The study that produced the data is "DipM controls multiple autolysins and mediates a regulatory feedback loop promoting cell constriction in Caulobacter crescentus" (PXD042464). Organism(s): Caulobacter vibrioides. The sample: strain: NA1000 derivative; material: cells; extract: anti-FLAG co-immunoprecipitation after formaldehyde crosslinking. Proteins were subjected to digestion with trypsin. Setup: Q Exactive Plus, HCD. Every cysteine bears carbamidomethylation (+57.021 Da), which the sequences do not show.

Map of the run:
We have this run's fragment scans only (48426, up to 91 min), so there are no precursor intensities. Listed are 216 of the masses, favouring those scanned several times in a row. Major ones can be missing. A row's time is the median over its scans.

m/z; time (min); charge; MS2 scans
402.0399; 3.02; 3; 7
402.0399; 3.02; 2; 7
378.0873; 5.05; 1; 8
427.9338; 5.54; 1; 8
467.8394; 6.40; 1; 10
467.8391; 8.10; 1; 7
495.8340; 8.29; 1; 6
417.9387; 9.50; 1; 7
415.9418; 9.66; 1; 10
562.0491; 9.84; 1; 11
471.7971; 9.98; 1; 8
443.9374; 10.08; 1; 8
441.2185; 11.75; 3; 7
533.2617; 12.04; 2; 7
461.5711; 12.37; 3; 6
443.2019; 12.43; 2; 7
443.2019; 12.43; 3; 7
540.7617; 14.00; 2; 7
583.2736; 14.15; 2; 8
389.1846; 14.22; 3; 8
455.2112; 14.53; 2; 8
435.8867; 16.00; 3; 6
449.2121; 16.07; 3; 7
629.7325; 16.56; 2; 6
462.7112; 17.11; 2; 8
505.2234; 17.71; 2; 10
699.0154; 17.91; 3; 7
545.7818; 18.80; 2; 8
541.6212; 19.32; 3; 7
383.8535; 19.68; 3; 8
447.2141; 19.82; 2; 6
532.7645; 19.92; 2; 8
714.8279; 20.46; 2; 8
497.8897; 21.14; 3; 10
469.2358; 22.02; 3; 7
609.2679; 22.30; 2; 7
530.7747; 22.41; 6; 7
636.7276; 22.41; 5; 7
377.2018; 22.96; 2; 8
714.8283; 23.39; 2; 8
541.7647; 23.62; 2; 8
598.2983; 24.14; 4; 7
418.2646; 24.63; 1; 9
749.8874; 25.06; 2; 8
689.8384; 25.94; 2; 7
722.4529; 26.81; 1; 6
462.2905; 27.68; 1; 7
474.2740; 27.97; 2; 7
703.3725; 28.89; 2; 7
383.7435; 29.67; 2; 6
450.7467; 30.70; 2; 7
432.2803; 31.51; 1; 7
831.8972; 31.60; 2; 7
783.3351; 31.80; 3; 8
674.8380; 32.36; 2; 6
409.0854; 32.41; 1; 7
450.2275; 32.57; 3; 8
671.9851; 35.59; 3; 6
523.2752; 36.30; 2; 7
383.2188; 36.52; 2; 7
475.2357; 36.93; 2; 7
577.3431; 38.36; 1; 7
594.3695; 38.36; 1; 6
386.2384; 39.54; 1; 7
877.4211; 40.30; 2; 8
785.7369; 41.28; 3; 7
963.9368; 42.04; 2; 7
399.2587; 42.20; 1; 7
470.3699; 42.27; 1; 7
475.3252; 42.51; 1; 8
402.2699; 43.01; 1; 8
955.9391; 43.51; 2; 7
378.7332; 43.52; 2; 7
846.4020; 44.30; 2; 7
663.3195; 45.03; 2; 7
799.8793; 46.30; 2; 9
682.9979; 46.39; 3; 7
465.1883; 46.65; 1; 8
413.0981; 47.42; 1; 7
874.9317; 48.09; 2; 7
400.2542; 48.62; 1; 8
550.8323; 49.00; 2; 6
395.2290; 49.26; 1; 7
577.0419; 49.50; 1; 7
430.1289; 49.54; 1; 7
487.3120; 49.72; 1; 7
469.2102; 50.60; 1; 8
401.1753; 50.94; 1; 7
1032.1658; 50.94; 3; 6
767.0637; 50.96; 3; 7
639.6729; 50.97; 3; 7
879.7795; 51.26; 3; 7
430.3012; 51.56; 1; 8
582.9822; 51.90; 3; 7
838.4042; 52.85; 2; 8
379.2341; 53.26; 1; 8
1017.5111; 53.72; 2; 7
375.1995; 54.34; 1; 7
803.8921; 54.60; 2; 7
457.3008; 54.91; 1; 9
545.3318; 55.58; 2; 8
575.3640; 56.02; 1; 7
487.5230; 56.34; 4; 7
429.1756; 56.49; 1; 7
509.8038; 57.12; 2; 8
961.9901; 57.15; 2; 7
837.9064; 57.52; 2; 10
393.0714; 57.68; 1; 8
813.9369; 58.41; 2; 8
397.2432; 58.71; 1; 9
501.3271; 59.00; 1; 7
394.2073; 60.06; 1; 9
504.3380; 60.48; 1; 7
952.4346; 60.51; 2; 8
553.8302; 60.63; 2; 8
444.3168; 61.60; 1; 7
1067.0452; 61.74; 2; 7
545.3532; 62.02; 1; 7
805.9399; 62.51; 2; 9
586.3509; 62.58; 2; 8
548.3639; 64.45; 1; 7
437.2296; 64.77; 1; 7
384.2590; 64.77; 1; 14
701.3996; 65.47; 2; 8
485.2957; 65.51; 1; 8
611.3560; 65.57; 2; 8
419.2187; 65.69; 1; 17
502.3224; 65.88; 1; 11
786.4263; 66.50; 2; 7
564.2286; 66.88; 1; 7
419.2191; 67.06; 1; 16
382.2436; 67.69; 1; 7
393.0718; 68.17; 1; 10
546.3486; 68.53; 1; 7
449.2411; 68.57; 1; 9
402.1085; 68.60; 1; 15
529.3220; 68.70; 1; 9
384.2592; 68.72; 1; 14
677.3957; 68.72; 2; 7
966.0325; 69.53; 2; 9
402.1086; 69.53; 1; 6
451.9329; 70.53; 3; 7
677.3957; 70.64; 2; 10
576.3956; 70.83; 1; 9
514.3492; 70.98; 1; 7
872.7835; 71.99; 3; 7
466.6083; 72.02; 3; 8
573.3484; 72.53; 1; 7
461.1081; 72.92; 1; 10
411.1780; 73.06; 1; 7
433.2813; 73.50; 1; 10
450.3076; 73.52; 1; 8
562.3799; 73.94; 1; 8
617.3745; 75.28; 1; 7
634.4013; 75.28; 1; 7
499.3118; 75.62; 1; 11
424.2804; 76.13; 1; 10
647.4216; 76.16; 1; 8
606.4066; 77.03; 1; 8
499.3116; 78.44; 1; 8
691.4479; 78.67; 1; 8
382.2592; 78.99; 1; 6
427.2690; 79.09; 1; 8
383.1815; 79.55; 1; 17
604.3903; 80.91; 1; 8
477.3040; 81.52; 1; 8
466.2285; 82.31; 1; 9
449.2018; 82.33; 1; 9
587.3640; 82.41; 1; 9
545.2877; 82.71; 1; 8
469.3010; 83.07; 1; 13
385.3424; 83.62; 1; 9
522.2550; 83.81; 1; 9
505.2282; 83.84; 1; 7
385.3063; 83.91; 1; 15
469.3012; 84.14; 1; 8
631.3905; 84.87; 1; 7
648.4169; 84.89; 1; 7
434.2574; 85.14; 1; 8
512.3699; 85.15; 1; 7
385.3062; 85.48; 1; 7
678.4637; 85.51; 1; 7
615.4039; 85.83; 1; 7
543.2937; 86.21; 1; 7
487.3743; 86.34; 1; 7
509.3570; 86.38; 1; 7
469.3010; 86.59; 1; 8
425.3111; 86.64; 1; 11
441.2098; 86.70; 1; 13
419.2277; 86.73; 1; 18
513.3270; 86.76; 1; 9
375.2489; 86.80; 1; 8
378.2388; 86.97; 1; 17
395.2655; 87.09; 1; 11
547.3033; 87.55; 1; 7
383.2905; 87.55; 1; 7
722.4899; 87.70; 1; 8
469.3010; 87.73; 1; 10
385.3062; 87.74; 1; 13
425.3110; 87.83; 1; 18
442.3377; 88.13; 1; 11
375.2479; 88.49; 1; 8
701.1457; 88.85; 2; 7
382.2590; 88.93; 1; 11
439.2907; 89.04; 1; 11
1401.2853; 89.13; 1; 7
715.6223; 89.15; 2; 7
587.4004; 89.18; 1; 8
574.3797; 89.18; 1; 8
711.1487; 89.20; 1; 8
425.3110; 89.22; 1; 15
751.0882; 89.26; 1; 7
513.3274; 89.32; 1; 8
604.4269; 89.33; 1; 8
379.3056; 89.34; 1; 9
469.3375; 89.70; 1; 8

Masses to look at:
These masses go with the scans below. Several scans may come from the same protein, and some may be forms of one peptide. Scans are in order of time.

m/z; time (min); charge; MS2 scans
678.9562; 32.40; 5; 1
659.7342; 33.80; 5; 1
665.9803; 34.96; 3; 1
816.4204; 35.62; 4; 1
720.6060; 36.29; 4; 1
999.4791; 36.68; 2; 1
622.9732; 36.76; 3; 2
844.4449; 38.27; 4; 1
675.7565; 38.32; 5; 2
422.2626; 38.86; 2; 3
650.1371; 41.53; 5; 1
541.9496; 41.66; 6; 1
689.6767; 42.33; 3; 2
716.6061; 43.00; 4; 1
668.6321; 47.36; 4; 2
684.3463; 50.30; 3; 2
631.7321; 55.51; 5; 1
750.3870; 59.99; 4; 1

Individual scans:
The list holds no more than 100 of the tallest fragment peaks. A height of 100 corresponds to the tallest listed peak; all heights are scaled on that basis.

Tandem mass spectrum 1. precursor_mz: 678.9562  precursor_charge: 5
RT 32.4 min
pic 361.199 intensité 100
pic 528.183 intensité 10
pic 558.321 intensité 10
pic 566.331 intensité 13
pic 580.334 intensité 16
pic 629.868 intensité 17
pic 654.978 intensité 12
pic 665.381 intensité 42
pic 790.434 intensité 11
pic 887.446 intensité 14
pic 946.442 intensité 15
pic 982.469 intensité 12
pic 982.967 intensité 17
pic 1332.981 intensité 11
Annotated peaks:
- 361.20: y2 +WR
- 946.44: y16 2+
- 654.98: y17 3+ +A
- 580.33: b11 2+
- 629.87: b12 2+ +V
- 665.38: b13 2+ +A
Likeliest peptide: KVGVKHPDQAVVAVAGPIDHGQVHM(ox)TNLDWR
How sure: 60%
Other contenders: none close

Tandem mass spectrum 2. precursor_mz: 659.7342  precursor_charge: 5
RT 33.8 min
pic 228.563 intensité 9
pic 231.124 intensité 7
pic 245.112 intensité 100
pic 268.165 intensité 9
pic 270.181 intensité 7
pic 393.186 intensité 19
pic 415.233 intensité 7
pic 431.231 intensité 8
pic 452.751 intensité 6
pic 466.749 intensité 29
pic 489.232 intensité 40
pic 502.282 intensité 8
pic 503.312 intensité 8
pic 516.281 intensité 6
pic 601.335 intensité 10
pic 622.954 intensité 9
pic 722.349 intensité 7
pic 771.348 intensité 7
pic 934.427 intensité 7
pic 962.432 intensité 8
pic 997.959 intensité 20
Annotated peaks:
- 393.19: y2 +W(diox)R
- 771.35: y12 2+
- 622.95: y15 3+ +PID
- 962.43: y16 2+ +G
- 997.96: y17 2+ +A
- 722.35: y19 3+ +AV
- 431.23: b8 2+
- 466.75: b9 2+ +A
- 516.28: b10 2+ +V
- 601.34: b12 2+ +VA
- 503.31: b5-H2O
- 268.17: int(GPI)
- 270.18: int(AVV)
Likeliest peptide: VGVKHPDQAVVAVAGPIDHGQVHM(ox)TNLDW(diox)R
How sure: 35%
Other contenders: none close

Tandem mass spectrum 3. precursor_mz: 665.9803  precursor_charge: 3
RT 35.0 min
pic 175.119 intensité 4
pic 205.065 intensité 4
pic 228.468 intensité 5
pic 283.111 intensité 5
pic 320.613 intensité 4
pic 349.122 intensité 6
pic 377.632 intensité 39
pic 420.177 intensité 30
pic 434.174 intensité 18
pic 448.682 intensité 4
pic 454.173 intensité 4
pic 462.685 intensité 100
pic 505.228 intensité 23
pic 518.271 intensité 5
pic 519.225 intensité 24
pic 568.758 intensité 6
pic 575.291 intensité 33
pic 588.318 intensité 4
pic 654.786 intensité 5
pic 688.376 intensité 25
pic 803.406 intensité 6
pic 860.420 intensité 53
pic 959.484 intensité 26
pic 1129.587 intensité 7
Annotated peaks:
- 175.12: y1 +R
- 518.27: y5
- 575.29: y6 +G
- 688.38: y7 +I
- 803.41: y8 +D
- 860.42: y9 +G
- 959.48: y10 +V
- 1129.59: y12 +GL
- 320.61: b6 2+
- 349.12: b7 2+ +G
- 377.63: b8 2+ +G
- 434.17: b9 2+ +L
- 462.69: b10 2+ +G
- 519.23: b11 2+ +L
- 568.76: b12 2+ +V
- 654.79: b14 2+ +GD
- 454.17: b10-NH3 2+
Likeliest peptide: M(ox)D(-h2o)GNHSGGLGLVGDIGGTNAR
How sure: 65%
Other contenders: M(ox)DGNHS(-h2o)GGLGLVGDIGGTNAR (15%)

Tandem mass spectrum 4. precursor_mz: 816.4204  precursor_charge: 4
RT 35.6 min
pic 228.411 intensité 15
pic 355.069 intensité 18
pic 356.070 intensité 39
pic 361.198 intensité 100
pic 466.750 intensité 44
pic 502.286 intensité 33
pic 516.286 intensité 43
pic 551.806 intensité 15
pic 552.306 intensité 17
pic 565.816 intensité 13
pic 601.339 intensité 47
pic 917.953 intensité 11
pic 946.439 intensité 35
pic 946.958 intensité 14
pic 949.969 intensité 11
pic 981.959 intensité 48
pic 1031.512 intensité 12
Annotated peaks:
- 361.20: y2 +WR
- 917.95: y15 2+
- 946.44: y16 2+ +G
- 981.96: y17 2+ +A
- 1031.51: y18 2+ +V
- 466.75: b9 2+
- 516.29: b10 2+ +V
- 565.82: b11 2+ +V
- 601.34: b12 2+ +A
- 949.97: y17-CH4SO 2+
Likeliest peptide: VGVKHPDQAVVAVAGPIDHGQVHM(ox)TNLDWR
How sure: 90%
Other contenders: none close

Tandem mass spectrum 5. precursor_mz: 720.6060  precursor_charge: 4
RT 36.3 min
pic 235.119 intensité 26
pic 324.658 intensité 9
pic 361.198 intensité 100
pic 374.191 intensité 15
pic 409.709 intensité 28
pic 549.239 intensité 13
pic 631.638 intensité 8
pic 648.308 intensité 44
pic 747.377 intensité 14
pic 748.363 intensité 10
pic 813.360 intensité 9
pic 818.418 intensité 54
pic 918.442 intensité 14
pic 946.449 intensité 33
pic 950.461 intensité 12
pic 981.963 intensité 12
Compared with scan 4, the neutral mass is about 383.26 Da lighter. Shared peaks include scan 4's y2, y16 2+ and y17 2+. Shifted by that mass, divided by the ion's charge: that scan's b10 2+ to 324.66 (b6 2+ here), b11 2+ to 374.19 (b7 2+ here), b12 2+ to 409.71 (b8 2+ here).
Annotated peaks:
- 361.20: y2 +WR
- 946.45: y16 2+
- 981.96: y17 2+ +A
- 235.12: b2 +HP
- 549.24: b5 +DQA
- 648.31: b6 +V
- 324.66: b6 2+
- 747.38: b7 +V
- 374.19: b7 2+
- 818.42: b8 +A
- 409.71: b8 2+
Likeliest peptide: HPDQAVVAVAGPIDHGQVHM(ox)TNLDWR
How sure: 90%
Other contenders: none close

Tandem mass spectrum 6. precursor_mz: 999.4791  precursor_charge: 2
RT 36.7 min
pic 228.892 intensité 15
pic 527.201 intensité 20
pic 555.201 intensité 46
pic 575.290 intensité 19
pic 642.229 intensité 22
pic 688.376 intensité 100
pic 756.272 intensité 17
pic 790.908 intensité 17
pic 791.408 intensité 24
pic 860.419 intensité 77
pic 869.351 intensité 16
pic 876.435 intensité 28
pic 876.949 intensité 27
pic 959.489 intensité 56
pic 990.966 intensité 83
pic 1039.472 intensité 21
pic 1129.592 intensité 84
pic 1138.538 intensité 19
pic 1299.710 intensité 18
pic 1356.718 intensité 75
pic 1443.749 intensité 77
Annotated peaks:
- 575.29: y6
- 688.38: y7 +I
- 860.42: y9 +GD
- 959.49: y10 +V
- 1129.59: y12 +GL
- 1299.71: y14 +GL
- 1356.72: y15 +G
- 1443.75: y16 +S
- 790.91: y17 2+ +H
- 876.44: y19 2+ +GN
- 555.20: b5
- 642.23: b6 +S
- 756.27: b8 +GG
- 869.35: b9 +L
- 1039.47: b11 +GL
- 1138.54: b12 +V
- 527.20: a5
- 990.97: prec-NH3 2+
- 791.41: y17 2+ isotope
Likeliest peptide: MDGNHSGGLGLVGDIGGTNAR
How sure: 99%
Other contenders: none close

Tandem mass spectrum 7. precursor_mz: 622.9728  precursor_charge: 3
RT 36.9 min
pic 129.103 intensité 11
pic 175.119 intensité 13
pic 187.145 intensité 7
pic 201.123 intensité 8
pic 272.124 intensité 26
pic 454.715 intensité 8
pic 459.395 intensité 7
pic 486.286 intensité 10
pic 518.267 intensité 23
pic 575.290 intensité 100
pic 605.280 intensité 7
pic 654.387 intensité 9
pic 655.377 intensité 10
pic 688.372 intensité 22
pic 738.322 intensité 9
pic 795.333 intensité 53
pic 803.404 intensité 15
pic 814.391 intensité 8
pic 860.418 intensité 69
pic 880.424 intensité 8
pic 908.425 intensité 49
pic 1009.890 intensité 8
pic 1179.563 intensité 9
Relative to scan 6, this peptide measures about 131.05 Da lighter. Shared peaks include that scan's y6, y7 and y9. Moved by the same mass: that scan's b9 to 738.32 (b8 here), b11 to 908.43 (b10 here).
Annotated peaks:
- 175.12: y1 +R
- 518.27: y5
- 575.29: y6 +G
- 688.37: y7 +I
- 803.40: y8 +D
- 860.42: y9 +G
- 738.32: b8
- 795.33: b9 +G
- 908.43: b10 +L
- 454.72: b10 2+
- 880.42: a10
- 272.12: int(VGD)
Likeliest peptide: DGNHSGGLGLVGDIGGTNAR
How sure: 90%
Other contenders: none close

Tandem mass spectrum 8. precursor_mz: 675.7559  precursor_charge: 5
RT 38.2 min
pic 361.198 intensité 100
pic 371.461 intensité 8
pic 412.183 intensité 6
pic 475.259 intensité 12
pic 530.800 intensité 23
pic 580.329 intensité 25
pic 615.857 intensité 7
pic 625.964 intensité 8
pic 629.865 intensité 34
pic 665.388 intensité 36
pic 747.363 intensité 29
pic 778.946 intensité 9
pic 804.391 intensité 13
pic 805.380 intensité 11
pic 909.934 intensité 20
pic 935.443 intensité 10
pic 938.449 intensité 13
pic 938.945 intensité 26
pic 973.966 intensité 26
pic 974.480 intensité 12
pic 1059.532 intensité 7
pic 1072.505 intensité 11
Annotated peaks:
- 361.20: y2 +WR
- 804.39: y6
- 935.44: y7 +M
- 1072.51: y8 +H
- 747.36: y12 2+
- 909.93: y15 2+ +PID
- 938.45: y16 2+ +G
- 625.96: y16 3+
- 973.97: y17 2+ +A
- 530.80: b10 2+
- 580.33: b11 2+ +V
- 629.87: b12 2+ +V
- 665.39: b13 2+ +A
- 778.95: b16 2+ +VAG
- 412.18: int(PDQA)
- 938.95: y16 2+ isotope
Likeliest peptide: KVGVKHPDQAVVAVAGPIDHGQVHMTNLDWR
How sure: 90%
Other contenders: none close

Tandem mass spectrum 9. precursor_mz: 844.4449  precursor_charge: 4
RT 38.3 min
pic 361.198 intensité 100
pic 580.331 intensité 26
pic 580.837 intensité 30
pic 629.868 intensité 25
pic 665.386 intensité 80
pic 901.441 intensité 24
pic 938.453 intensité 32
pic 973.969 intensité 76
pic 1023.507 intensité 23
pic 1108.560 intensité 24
Same neutral mass as scan 8, at another charge and at about the same time. The peaks in common include that scan's b11 2+, b12 2+, b13 2+, y2, y16 2+ and y17 2+.
Annotated peaks:
- 361.20: y2 +WR
- 938.45: y16 2+
- 973.97: y17 2+ +A
- 1023.51: y18 2+ +V
- 1108.56: y20 2+ +VA
- 580.33: b11 2+
- 629.87: b12 2+ +V
- 665.39: b13 2+ +A
- 901.44: y15-NH3 2+
- 580.84: b11 2+ isotope
Likeliest peptide: KVGVKHPDQAVVAVAGPIDHGQVHMTNLDWR
How sure: 60%
Other contenders: none close

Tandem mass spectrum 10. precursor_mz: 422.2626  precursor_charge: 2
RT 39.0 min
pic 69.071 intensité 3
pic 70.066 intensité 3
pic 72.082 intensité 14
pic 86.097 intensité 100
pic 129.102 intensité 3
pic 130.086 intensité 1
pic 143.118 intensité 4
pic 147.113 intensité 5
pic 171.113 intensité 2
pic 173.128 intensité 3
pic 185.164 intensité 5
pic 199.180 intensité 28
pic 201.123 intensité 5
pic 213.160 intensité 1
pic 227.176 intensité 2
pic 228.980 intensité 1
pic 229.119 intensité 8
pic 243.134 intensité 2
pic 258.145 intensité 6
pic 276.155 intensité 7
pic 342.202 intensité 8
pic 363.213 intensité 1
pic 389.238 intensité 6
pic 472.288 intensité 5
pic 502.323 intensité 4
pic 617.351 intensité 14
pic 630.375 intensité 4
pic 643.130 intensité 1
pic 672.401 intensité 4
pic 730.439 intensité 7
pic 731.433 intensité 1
Annotated peaks:
- 147.11: y1 +K
- 276.16: y2 +E
- 389.24: y3 +L
- 502.32: y4 +I
- 617.35: y5 +D
- 730.44: y6 +I
- 227.18: b2 +II
- 342.20: b3 +D
- 129.10: y1-H2O
- 130.09: y1-NH3
- 258.15: y2-H2O
- 199.18: a2
- 201.12: int(ID-CO)
- 229.12: int(ID)
- 243.13: int(LE)
- 86.10: imm. L/I
Likeliest peptide: IIDILEK
How sure: 99%
Other contenders: none close

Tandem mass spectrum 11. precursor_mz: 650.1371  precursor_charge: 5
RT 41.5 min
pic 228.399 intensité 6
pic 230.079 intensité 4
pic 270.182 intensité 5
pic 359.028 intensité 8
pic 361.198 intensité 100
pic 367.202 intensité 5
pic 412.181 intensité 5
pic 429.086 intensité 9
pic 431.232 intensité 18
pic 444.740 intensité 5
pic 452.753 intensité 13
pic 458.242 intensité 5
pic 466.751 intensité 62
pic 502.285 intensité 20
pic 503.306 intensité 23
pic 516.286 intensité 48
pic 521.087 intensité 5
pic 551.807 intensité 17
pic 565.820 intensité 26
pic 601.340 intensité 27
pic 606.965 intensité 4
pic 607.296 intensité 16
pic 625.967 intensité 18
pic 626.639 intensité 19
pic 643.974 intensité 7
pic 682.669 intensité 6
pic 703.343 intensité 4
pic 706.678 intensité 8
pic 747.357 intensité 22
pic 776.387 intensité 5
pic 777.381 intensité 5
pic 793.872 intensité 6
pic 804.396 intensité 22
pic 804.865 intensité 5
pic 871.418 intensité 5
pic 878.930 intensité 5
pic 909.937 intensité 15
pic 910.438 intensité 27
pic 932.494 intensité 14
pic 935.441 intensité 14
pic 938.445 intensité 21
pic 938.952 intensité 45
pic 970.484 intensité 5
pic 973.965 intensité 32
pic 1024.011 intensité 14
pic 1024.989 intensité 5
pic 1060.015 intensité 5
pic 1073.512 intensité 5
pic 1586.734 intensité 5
Against scan 4, this peptide measures about 16.00 Da lighter. The peaks in common include scan 4's b9 2+, b10 2+, b11 2+, b12 2+ and y2. Shifted by that mass, divided by the ion's charge: scan 4's y15 2+ to 909.94, y16 2+ to 938.45, y17 2+ to 973.97.
Annotated peaks:
- 361.20: y2 +WR
- 804.40: y6
- 935.44: y7 +M
- 747.36: y12 2+
- 804.87: y13 2+ +D
- 909.94: y15 2+ +PI
- 606.97: y15 3+
- 938.45: y16 2+ +G
- 625.97: y16 3+
- 973.97: y17 2+ +A
- 682.67: y18 3+ +V
- 367.20: b7 2+
- 431.23: b8 2+ +Q
- 932.49: b9 +A
- 466.75: b9 2+
- 516.29: b10 2+ +V
- 565.82: b11 2+ +V
- 601.34: b12 2+ +A
- 503.31: b5-H2O
- 458.24: b9-NH3 2+
- 270.18: int(AVV)
- 412.18: int(PDQA)
- 910.44: y15 2+ isotope
- 938.95: y16 2+ isotope
Likeliest peptide: VGVKHPDQAVVAVAGPIDHGQVHMTNLDWR
How sure: 99%
Other contenders: none close

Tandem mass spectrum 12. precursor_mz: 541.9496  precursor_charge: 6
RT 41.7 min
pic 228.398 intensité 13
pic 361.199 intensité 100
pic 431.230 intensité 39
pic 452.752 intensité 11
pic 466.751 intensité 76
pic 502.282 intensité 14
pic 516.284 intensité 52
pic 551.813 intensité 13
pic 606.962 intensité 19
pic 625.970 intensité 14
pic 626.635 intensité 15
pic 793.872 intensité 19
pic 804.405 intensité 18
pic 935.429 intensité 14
Same neutral mass as scan 11, in a different charge state and at about the same time. The peaks in common include scan 11's b8 2+, b9 2+, b10 2+, y2, y6, y7, y15 3+ and y16 3+.
Annotated peaks:
- 361.20: y2 +WR
- 804.41: y6
- 935.43: y7 +M
- 606.96: y15 3+
- 625.97: y16 3+ +G
- 431.23: b8 2+
- 466.75: b9 2+ +A
- 516.28: b10 2+ +V
Likeliest peptide: VGVKHPDQAVVAVAGPIDHGQVHMTNLDWR
How sure: 90%
Other contenders: none close

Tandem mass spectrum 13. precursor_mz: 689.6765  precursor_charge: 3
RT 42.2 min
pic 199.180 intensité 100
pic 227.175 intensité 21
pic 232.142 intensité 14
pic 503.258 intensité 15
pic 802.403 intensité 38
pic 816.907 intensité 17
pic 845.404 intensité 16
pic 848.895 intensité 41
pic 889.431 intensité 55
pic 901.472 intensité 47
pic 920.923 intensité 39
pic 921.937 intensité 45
Annotated peaks:
- 232.14: y2 +GR
- 503.26: y5 +AAE
- 802.40: y8 +DLA
- 901.47: y9 +V
- 848.90: y16 2+
- 920.92: y18 2+ +SG
- 227.18: b2 +IL
- 816.91: y16-CH4SO 2+
- 199.18: a2
Likeliest peptide: ILSGPGM(ox)EDLHVDLAAAEGR
How sure: 90%
Other contenders: none close

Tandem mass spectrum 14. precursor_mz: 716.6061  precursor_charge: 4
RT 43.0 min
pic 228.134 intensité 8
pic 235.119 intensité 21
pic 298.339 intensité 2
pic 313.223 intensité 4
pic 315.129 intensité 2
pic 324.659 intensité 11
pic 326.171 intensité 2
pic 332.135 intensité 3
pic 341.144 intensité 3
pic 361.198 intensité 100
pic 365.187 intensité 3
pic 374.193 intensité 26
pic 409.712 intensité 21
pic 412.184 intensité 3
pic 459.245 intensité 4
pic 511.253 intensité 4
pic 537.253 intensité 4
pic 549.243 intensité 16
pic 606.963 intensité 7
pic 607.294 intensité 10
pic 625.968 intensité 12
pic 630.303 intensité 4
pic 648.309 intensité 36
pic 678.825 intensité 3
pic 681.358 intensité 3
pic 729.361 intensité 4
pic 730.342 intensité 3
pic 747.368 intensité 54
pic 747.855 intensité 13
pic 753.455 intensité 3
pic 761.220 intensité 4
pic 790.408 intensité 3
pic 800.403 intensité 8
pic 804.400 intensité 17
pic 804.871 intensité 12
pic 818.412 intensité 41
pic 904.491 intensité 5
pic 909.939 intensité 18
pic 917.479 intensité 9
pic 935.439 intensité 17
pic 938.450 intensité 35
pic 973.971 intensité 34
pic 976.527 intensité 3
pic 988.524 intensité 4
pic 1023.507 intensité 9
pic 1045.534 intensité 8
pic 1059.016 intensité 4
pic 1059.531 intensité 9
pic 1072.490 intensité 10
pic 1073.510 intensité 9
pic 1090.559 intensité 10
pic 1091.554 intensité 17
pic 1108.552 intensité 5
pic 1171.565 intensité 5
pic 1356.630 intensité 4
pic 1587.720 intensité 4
Against scan 5, this peptide measures about 16.00 Da lighter. Recurring here: scan 5's b5, b6, b6 2+, b7, b7 2+, b8, b8 2+ and y2. Moved by the same mass, divided by the ion's charge: scan 5's y16 2+ to 938.45, y17 2+ to 973.97.
Annotated peaks:
- 361.20: y2 +WR
- 804.40: y6
- 935.44: y7 +M
- 1072.49: y8 +H
- 1171.57: y9 +V
- 678.83: y11 2+ +GQ
- 804.87: y13 2+ +DH
- 909.94: y15 2+ +PI
- 606.96: y15 3+
- 938.45: y16 2+ +G
- 625.97: y16 3+
- 973.97: y17 2+ +A
- 1023.51: y18 2+ +V
- 1059.02: y19 2+ +A
- 1108.55: y20 2+ +V
- 235.12: b2 +HP
- 549.24: b5 +DQA
- 648.31: b6 +V
- 324.66: b6 2+
- 747.37: b7 +V
- 374.19: b7 2+
- 818.41: b8 +A
- 409.71: b8 2+
- 917.48: b9 +V
- 459.25: b9 2+
- 988.52: b10 +A
- 1045.53: b11 +G
- 332.14: b3-H2O
- 630.30: b6-H2O
- 729.36: b7-H2O
- 730.34: b7-NH3
- 365.19: b7-H2O 2+
- 800.40: b8-H2O
- 228.13: int(QV)
- 315.13: int(DQA)
- 326.17: int(PID)
- 341.14: int(PDQ)
- 412.18: int(PDQA)
- 511.25: int(PDQAV)
- 607.29: y15 3+ isotope
Likeliest peptide: HPDQAVVAVAGPIDHGQVHMTNLDWR
How sure: 99%
Other contenders: none close

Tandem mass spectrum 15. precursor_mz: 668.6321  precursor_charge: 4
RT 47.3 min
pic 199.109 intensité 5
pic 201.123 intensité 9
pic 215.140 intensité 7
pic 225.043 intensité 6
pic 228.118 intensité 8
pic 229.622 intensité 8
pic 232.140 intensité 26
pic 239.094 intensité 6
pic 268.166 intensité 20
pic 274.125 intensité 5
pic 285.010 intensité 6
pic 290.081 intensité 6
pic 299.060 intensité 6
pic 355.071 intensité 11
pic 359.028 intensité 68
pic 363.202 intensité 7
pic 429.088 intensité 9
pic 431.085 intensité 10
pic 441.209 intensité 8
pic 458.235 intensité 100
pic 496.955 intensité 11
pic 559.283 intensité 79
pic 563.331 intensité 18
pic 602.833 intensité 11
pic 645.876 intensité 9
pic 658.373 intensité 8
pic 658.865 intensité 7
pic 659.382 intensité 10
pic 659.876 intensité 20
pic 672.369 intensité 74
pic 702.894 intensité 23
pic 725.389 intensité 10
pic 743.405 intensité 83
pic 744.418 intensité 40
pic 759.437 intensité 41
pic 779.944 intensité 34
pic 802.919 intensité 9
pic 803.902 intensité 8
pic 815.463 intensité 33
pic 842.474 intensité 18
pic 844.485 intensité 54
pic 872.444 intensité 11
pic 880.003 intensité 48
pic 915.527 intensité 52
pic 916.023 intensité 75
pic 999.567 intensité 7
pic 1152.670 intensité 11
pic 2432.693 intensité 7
Annotated peaks:
- 232.14: y2 +GR
- 458.24: y4 +PE
- 229.62: y4 2+
- 559.28: y5 +T
- 672.37: y6 +L
- 743.41: y7 +A
- 842.47: y8 +V
- 201.12: b2 +SI
- 702.89: b13 2+
- 759.44: b14 2+ +L
- 844.49: b16 2+ +IG
- 563.33: b16 3+
- 880.00: b17 2+ +A
- 915.53: b18 2+ +A
- 441.21: y4-NH3
- 725.39: y7-H2O
- 363.20: y7-H2O 2+
- 779.94: y16-H2O 2+
- 658.37: b12-H2O 2+
- 199.11: int(PT)
- 215.14: int(LT)
- 916.02: b18 2+ isotope
Likeliest peptide: SIPTHVILHPHTALIGAAVALTPEGR
How sure: 90%
Other contenders: none close

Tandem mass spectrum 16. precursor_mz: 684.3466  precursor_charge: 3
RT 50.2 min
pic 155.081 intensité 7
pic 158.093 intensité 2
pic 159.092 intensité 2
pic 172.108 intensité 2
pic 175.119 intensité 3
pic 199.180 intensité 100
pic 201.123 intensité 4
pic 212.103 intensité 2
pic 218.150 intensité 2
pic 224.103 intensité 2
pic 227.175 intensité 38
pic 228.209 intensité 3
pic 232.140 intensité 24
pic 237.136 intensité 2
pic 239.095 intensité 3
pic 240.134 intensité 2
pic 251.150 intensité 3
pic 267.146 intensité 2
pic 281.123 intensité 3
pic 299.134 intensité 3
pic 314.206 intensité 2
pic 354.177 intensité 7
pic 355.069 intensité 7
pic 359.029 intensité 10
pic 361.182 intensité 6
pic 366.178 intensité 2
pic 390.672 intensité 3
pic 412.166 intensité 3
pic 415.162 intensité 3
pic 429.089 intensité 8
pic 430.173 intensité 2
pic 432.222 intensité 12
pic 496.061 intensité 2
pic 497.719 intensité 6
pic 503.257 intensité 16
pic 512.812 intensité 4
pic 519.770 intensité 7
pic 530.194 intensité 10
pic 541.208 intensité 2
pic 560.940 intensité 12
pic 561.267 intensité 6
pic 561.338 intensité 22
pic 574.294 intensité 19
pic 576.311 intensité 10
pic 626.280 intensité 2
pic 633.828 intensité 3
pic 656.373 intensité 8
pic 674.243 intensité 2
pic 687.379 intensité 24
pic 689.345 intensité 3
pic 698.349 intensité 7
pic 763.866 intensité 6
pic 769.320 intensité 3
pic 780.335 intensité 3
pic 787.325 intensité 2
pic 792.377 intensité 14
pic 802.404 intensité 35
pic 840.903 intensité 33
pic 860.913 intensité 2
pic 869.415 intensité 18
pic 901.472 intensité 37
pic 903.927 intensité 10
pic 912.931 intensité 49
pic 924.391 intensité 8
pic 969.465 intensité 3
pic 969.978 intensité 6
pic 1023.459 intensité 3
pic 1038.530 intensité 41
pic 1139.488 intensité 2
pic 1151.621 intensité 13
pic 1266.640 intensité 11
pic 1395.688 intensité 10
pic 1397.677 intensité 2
Relative to scan 13, this peptide measures about 15.99 Da lighter. Shared peaks include scan 13's b2, y2, y5, y8 and y9. Moved by the same mass, divided by the ion's charge: that scan's y16 2+ to 840.90, y18 2+ to 912.93.
Annotated peaks:
- 175.12: y1 +R
- 232.14: y2 +G
- 361.18: y3 +E
- 432.22: y4 +A
- 503.26: y5 +A
- 574.29: y6 +A
- 687.38: y7 +L
- 802.40: y8 +D
- 901.47: y9 +V
- 1038.53: y10 +H
- 519.77: y10 2+
- 1151.62: y11 +L
- 576.31: y11 2+
- 1266.64: y12 +D
- 633.83: y12 2+
- 1395.69: y13 +E
- 698.35: y13 2+
- 763.87: y14 2+ +M
- 792.38: y15 2+ +G
- 840.90: y16 2+ +P
- 869.42: y17 2+ +G
- 912.93: y18 2+ +S
- 969.47: y19 2+ +L
- 227.18: b2 +IL
- 314.21: b3 +S
- 158.09: y1-NH3
- 689.35: y13-H2O 2+
- 903.93: y18-H2O 2+
- 199.18: a2
- 155.08: int(GP)
- 201.12: int(LS)
- 212.10: int(GPG)
- 237.14: int(HV)
- 251.15: int(LH)
- 299.13: int(SGPG)
- 366.18: int(DLH)
- 415.16: int(PGME)
- 530.19: int(PGMED)
Likeliest peptide: ILSGPGMEDLHVDLAAAEGR
How sure: 99%
Other contenders: none close

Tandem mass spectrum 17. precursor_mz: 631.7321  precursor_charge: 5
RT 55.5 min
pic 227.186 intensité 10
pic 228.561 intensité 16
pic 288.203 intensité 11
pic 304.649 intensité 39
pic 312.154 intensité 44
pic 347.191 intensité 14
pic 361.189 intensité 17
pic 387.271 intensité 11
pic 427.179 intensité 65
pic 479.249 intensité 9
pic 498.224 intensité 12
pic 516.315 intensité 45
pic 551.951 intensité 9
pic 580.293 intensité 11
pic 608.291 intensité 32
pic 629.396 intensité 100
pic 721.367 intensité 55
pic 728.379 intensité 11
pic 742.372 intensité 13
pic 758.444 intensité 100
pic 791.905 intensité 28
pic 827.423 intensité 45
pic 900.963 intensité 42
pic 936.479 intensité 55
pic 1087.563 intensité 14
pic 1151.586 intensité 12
Annotated peaks:
- 288.20: y2 +LR
- 387.27: y3 +V
- 516.32: y4 +E
- 629.40: y5 +I
- 758.44: y6 +E
- 1087.56: y9 +DDV
- 479.25: b4
- 608.29: b5 +E
- 304.65: b5 2+
- 721.37: b6 +I
- 361.19: b6 2+
- 742.37: b14 2+
- 791.91: b15 2+ +V
- 827.42: b16 2+ +A
- 551.95: b16 3+
- 900.96: b17 2+ +F
- 936.48: b18 2+ +A
- 728.38: b21 3+ +PVD
- 580.29: a5
- 312.15: int(PVD)
- 427.18: int(PVDD)
Likeliest peptide: RHGQEIPLATEGGHVAFAPVDDVEIEVLR
How sure: 99%
Other contenders: none close

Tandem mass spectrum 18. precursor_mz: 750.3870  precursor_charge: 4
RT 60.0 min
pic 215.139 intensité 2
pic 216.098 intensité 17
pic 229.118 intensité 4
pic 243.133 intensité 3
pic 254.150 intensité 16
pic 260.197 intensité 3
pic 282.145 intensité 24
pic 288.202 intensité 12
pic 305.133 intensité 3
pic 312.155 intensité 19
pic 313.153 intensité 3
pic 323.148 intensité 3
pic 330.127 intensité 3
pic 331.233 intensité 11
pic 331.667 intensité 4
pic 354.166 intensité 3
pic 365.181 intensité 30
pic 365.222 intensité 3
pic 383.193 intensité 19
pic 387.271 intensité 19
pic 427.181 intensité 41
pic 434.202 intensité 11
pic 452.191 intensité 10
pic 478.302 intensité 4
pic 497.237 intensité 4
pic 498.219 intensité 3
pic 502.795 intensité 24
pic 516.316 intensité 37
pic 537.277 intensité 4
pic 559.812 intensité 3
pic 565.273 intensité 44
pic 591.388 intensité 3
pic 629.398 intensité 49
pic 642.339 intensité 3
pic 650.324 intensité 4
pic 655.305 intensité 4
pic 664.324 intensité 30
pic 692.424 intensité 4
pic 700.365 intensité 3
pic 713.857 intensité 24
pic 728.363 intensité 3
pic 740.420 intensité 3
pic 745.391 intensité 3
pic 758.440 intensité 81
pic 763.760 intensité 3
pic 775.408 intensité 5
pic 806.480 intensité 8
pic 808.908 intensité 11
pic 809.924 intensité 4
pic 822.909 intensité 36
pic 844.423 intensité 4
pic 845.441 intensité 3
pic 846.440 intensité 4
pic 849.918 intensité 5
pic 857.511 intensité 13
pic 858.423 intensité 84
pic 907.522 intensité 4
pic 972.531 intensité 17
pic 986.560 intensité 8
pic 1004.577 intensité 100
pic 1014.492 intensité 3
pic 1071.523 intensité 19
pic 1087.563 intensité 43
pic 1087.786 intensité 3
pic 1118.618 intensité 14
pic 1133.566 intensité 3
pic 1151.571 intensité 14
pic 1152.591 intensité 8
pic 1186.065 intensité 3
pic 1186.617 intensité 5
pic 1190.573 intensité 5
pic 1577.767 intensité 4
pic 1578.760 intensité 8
Relative to scan 17, the neutral mass is about 156.11 Da lighter. Shared peaks include scan 17's y2, y3, y4, y5, y6 and y9. Moved by the same mass, divided by the ion's charge: scan 17's b4 to 323.15 (b3 here), b5 to 452.19 (b4 here), b6 to 565.27 (b5 here), b14 2+ to 664.32 (b13 2+ here), b15 2+ to 713.86 (b14 2+ here).
Annotated peaks:
- 288.20: y2 +LR
- 387.27: y3 +V
- 516.32: y4 +E
- 629.40: y5 +I
- 758.44: y6 +E
- 857.51: y7 +V
- 972.53: y8 +D
- 1087.56: y9 +D
- 1186.62: y10 +V
- 642.34: y11 2+ +P
- 323.15: b3 +HGQ
- 452.19: b4 +E
- 565.27: b5 +I
- 331.67: b6 2+ +P
- 775.41: b7 +L
- 846.44: b8 +A
- 1133.57: b11 +TEG
- 1190.57: b12 +G
- 664.32: b13 2+ +H
- 713.86: b14 2+ +V
- 822.91: b16 2+ +AF
- 858.42: b17 2+ +A
- 1071.52: b21 2+
- 740.42: y6-H2O
- 305.13: b3-H2O
- 849.92: b17-NH3 2+
- 537.28: a5
- 215.14: int(EI-CO)
- 229.12: int(VE)
- 243.13: int(EI)
- 312.16: int(PVD)
- 330.13: int(VDD)
- 383.19: int(APVD)
- 427.18: int(PVDD)
Likeliest peptide: HGQEIPLATEGGHVAFAPVDDVEIEVLR
How sure: 99%
Other contenders: none close

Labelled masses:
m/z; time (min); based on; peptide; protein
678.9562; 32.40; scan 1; KVGVKHPDQAVVAVAGPIDHGQVHM(ox)TNLDWR (uncertain); glk, if the peptide is right
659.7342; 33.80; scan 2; VGVKHPDQAVVAVAGPIDHGQVHM(ox)TNLDW(diox)R (only a guess); glk, if the peptide is right
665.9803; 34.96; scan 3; M(ox)D(-h2o)GNHSGGLGLVGDIGGTNAR (uncertain); glk, if the peptide is right
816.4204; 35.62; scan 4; VGVKHPDQAVVAVAGPIDHGQVHM(ox)TNLDWR; glk
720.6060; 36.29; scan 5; HPDQAVVAVAGPIDHGQVHM(ox)TNLDWR; glk
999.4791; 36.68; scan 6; MDGNHSGGLGLVGDIGGTNAR; glk
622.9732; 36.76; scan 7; DGNHSGGLGLVGDIGGTNAR; glk
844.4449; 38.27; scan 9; KVGVKHPDQAVVAVAGPIDHGQVHMTNLDWR (uncertain); glk, if the peptide is right
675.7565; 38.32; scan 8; KVGVKHPDQAVVAVAGPIDHGQVHMTNLDWR; glk
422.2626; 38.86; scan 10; IIDILEK; glk
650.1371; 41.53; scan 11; VGVKHPDQAVVAVAGPIDHGQVHMTNLDWR; glk
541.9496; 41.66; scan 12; VGVKHPDQAVVAVAGPIDHGQVHMTNLDWR; glk
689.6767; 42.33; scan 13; ILSGPGM(ox)EDLHVDLAAAEGR; glk
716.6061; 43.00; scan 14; HPDQAVVAVAGPIDHGQVHMTNLDWR; glk
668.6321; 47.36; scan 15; SIPTHVILHPHTALIGAAVALTPEGR; glk
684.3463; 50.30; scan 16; ILSGPGMEDLHVDLAAAEGR; glk
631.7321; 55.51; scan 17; RHGQEIPLATEGGHVAFAPVDDVEIEVLR; glk
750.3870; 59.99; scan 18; HGQEIPLATEGGHVAFAPVDDVEIEVLR; glk

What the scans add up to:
- Scans 4, 5, 6, 7, 8, 10, 11, 12, 13, 14, 15, 16, 17 and 18: 10 peptides of Glucokinase (glk, B8GXA8). These scans cover residues 1-21, 58-88, 155-183, 199-218, 277-283 and 302-327 of its 331 residues. Scans 1, 2, 3 and 9 may belong here too.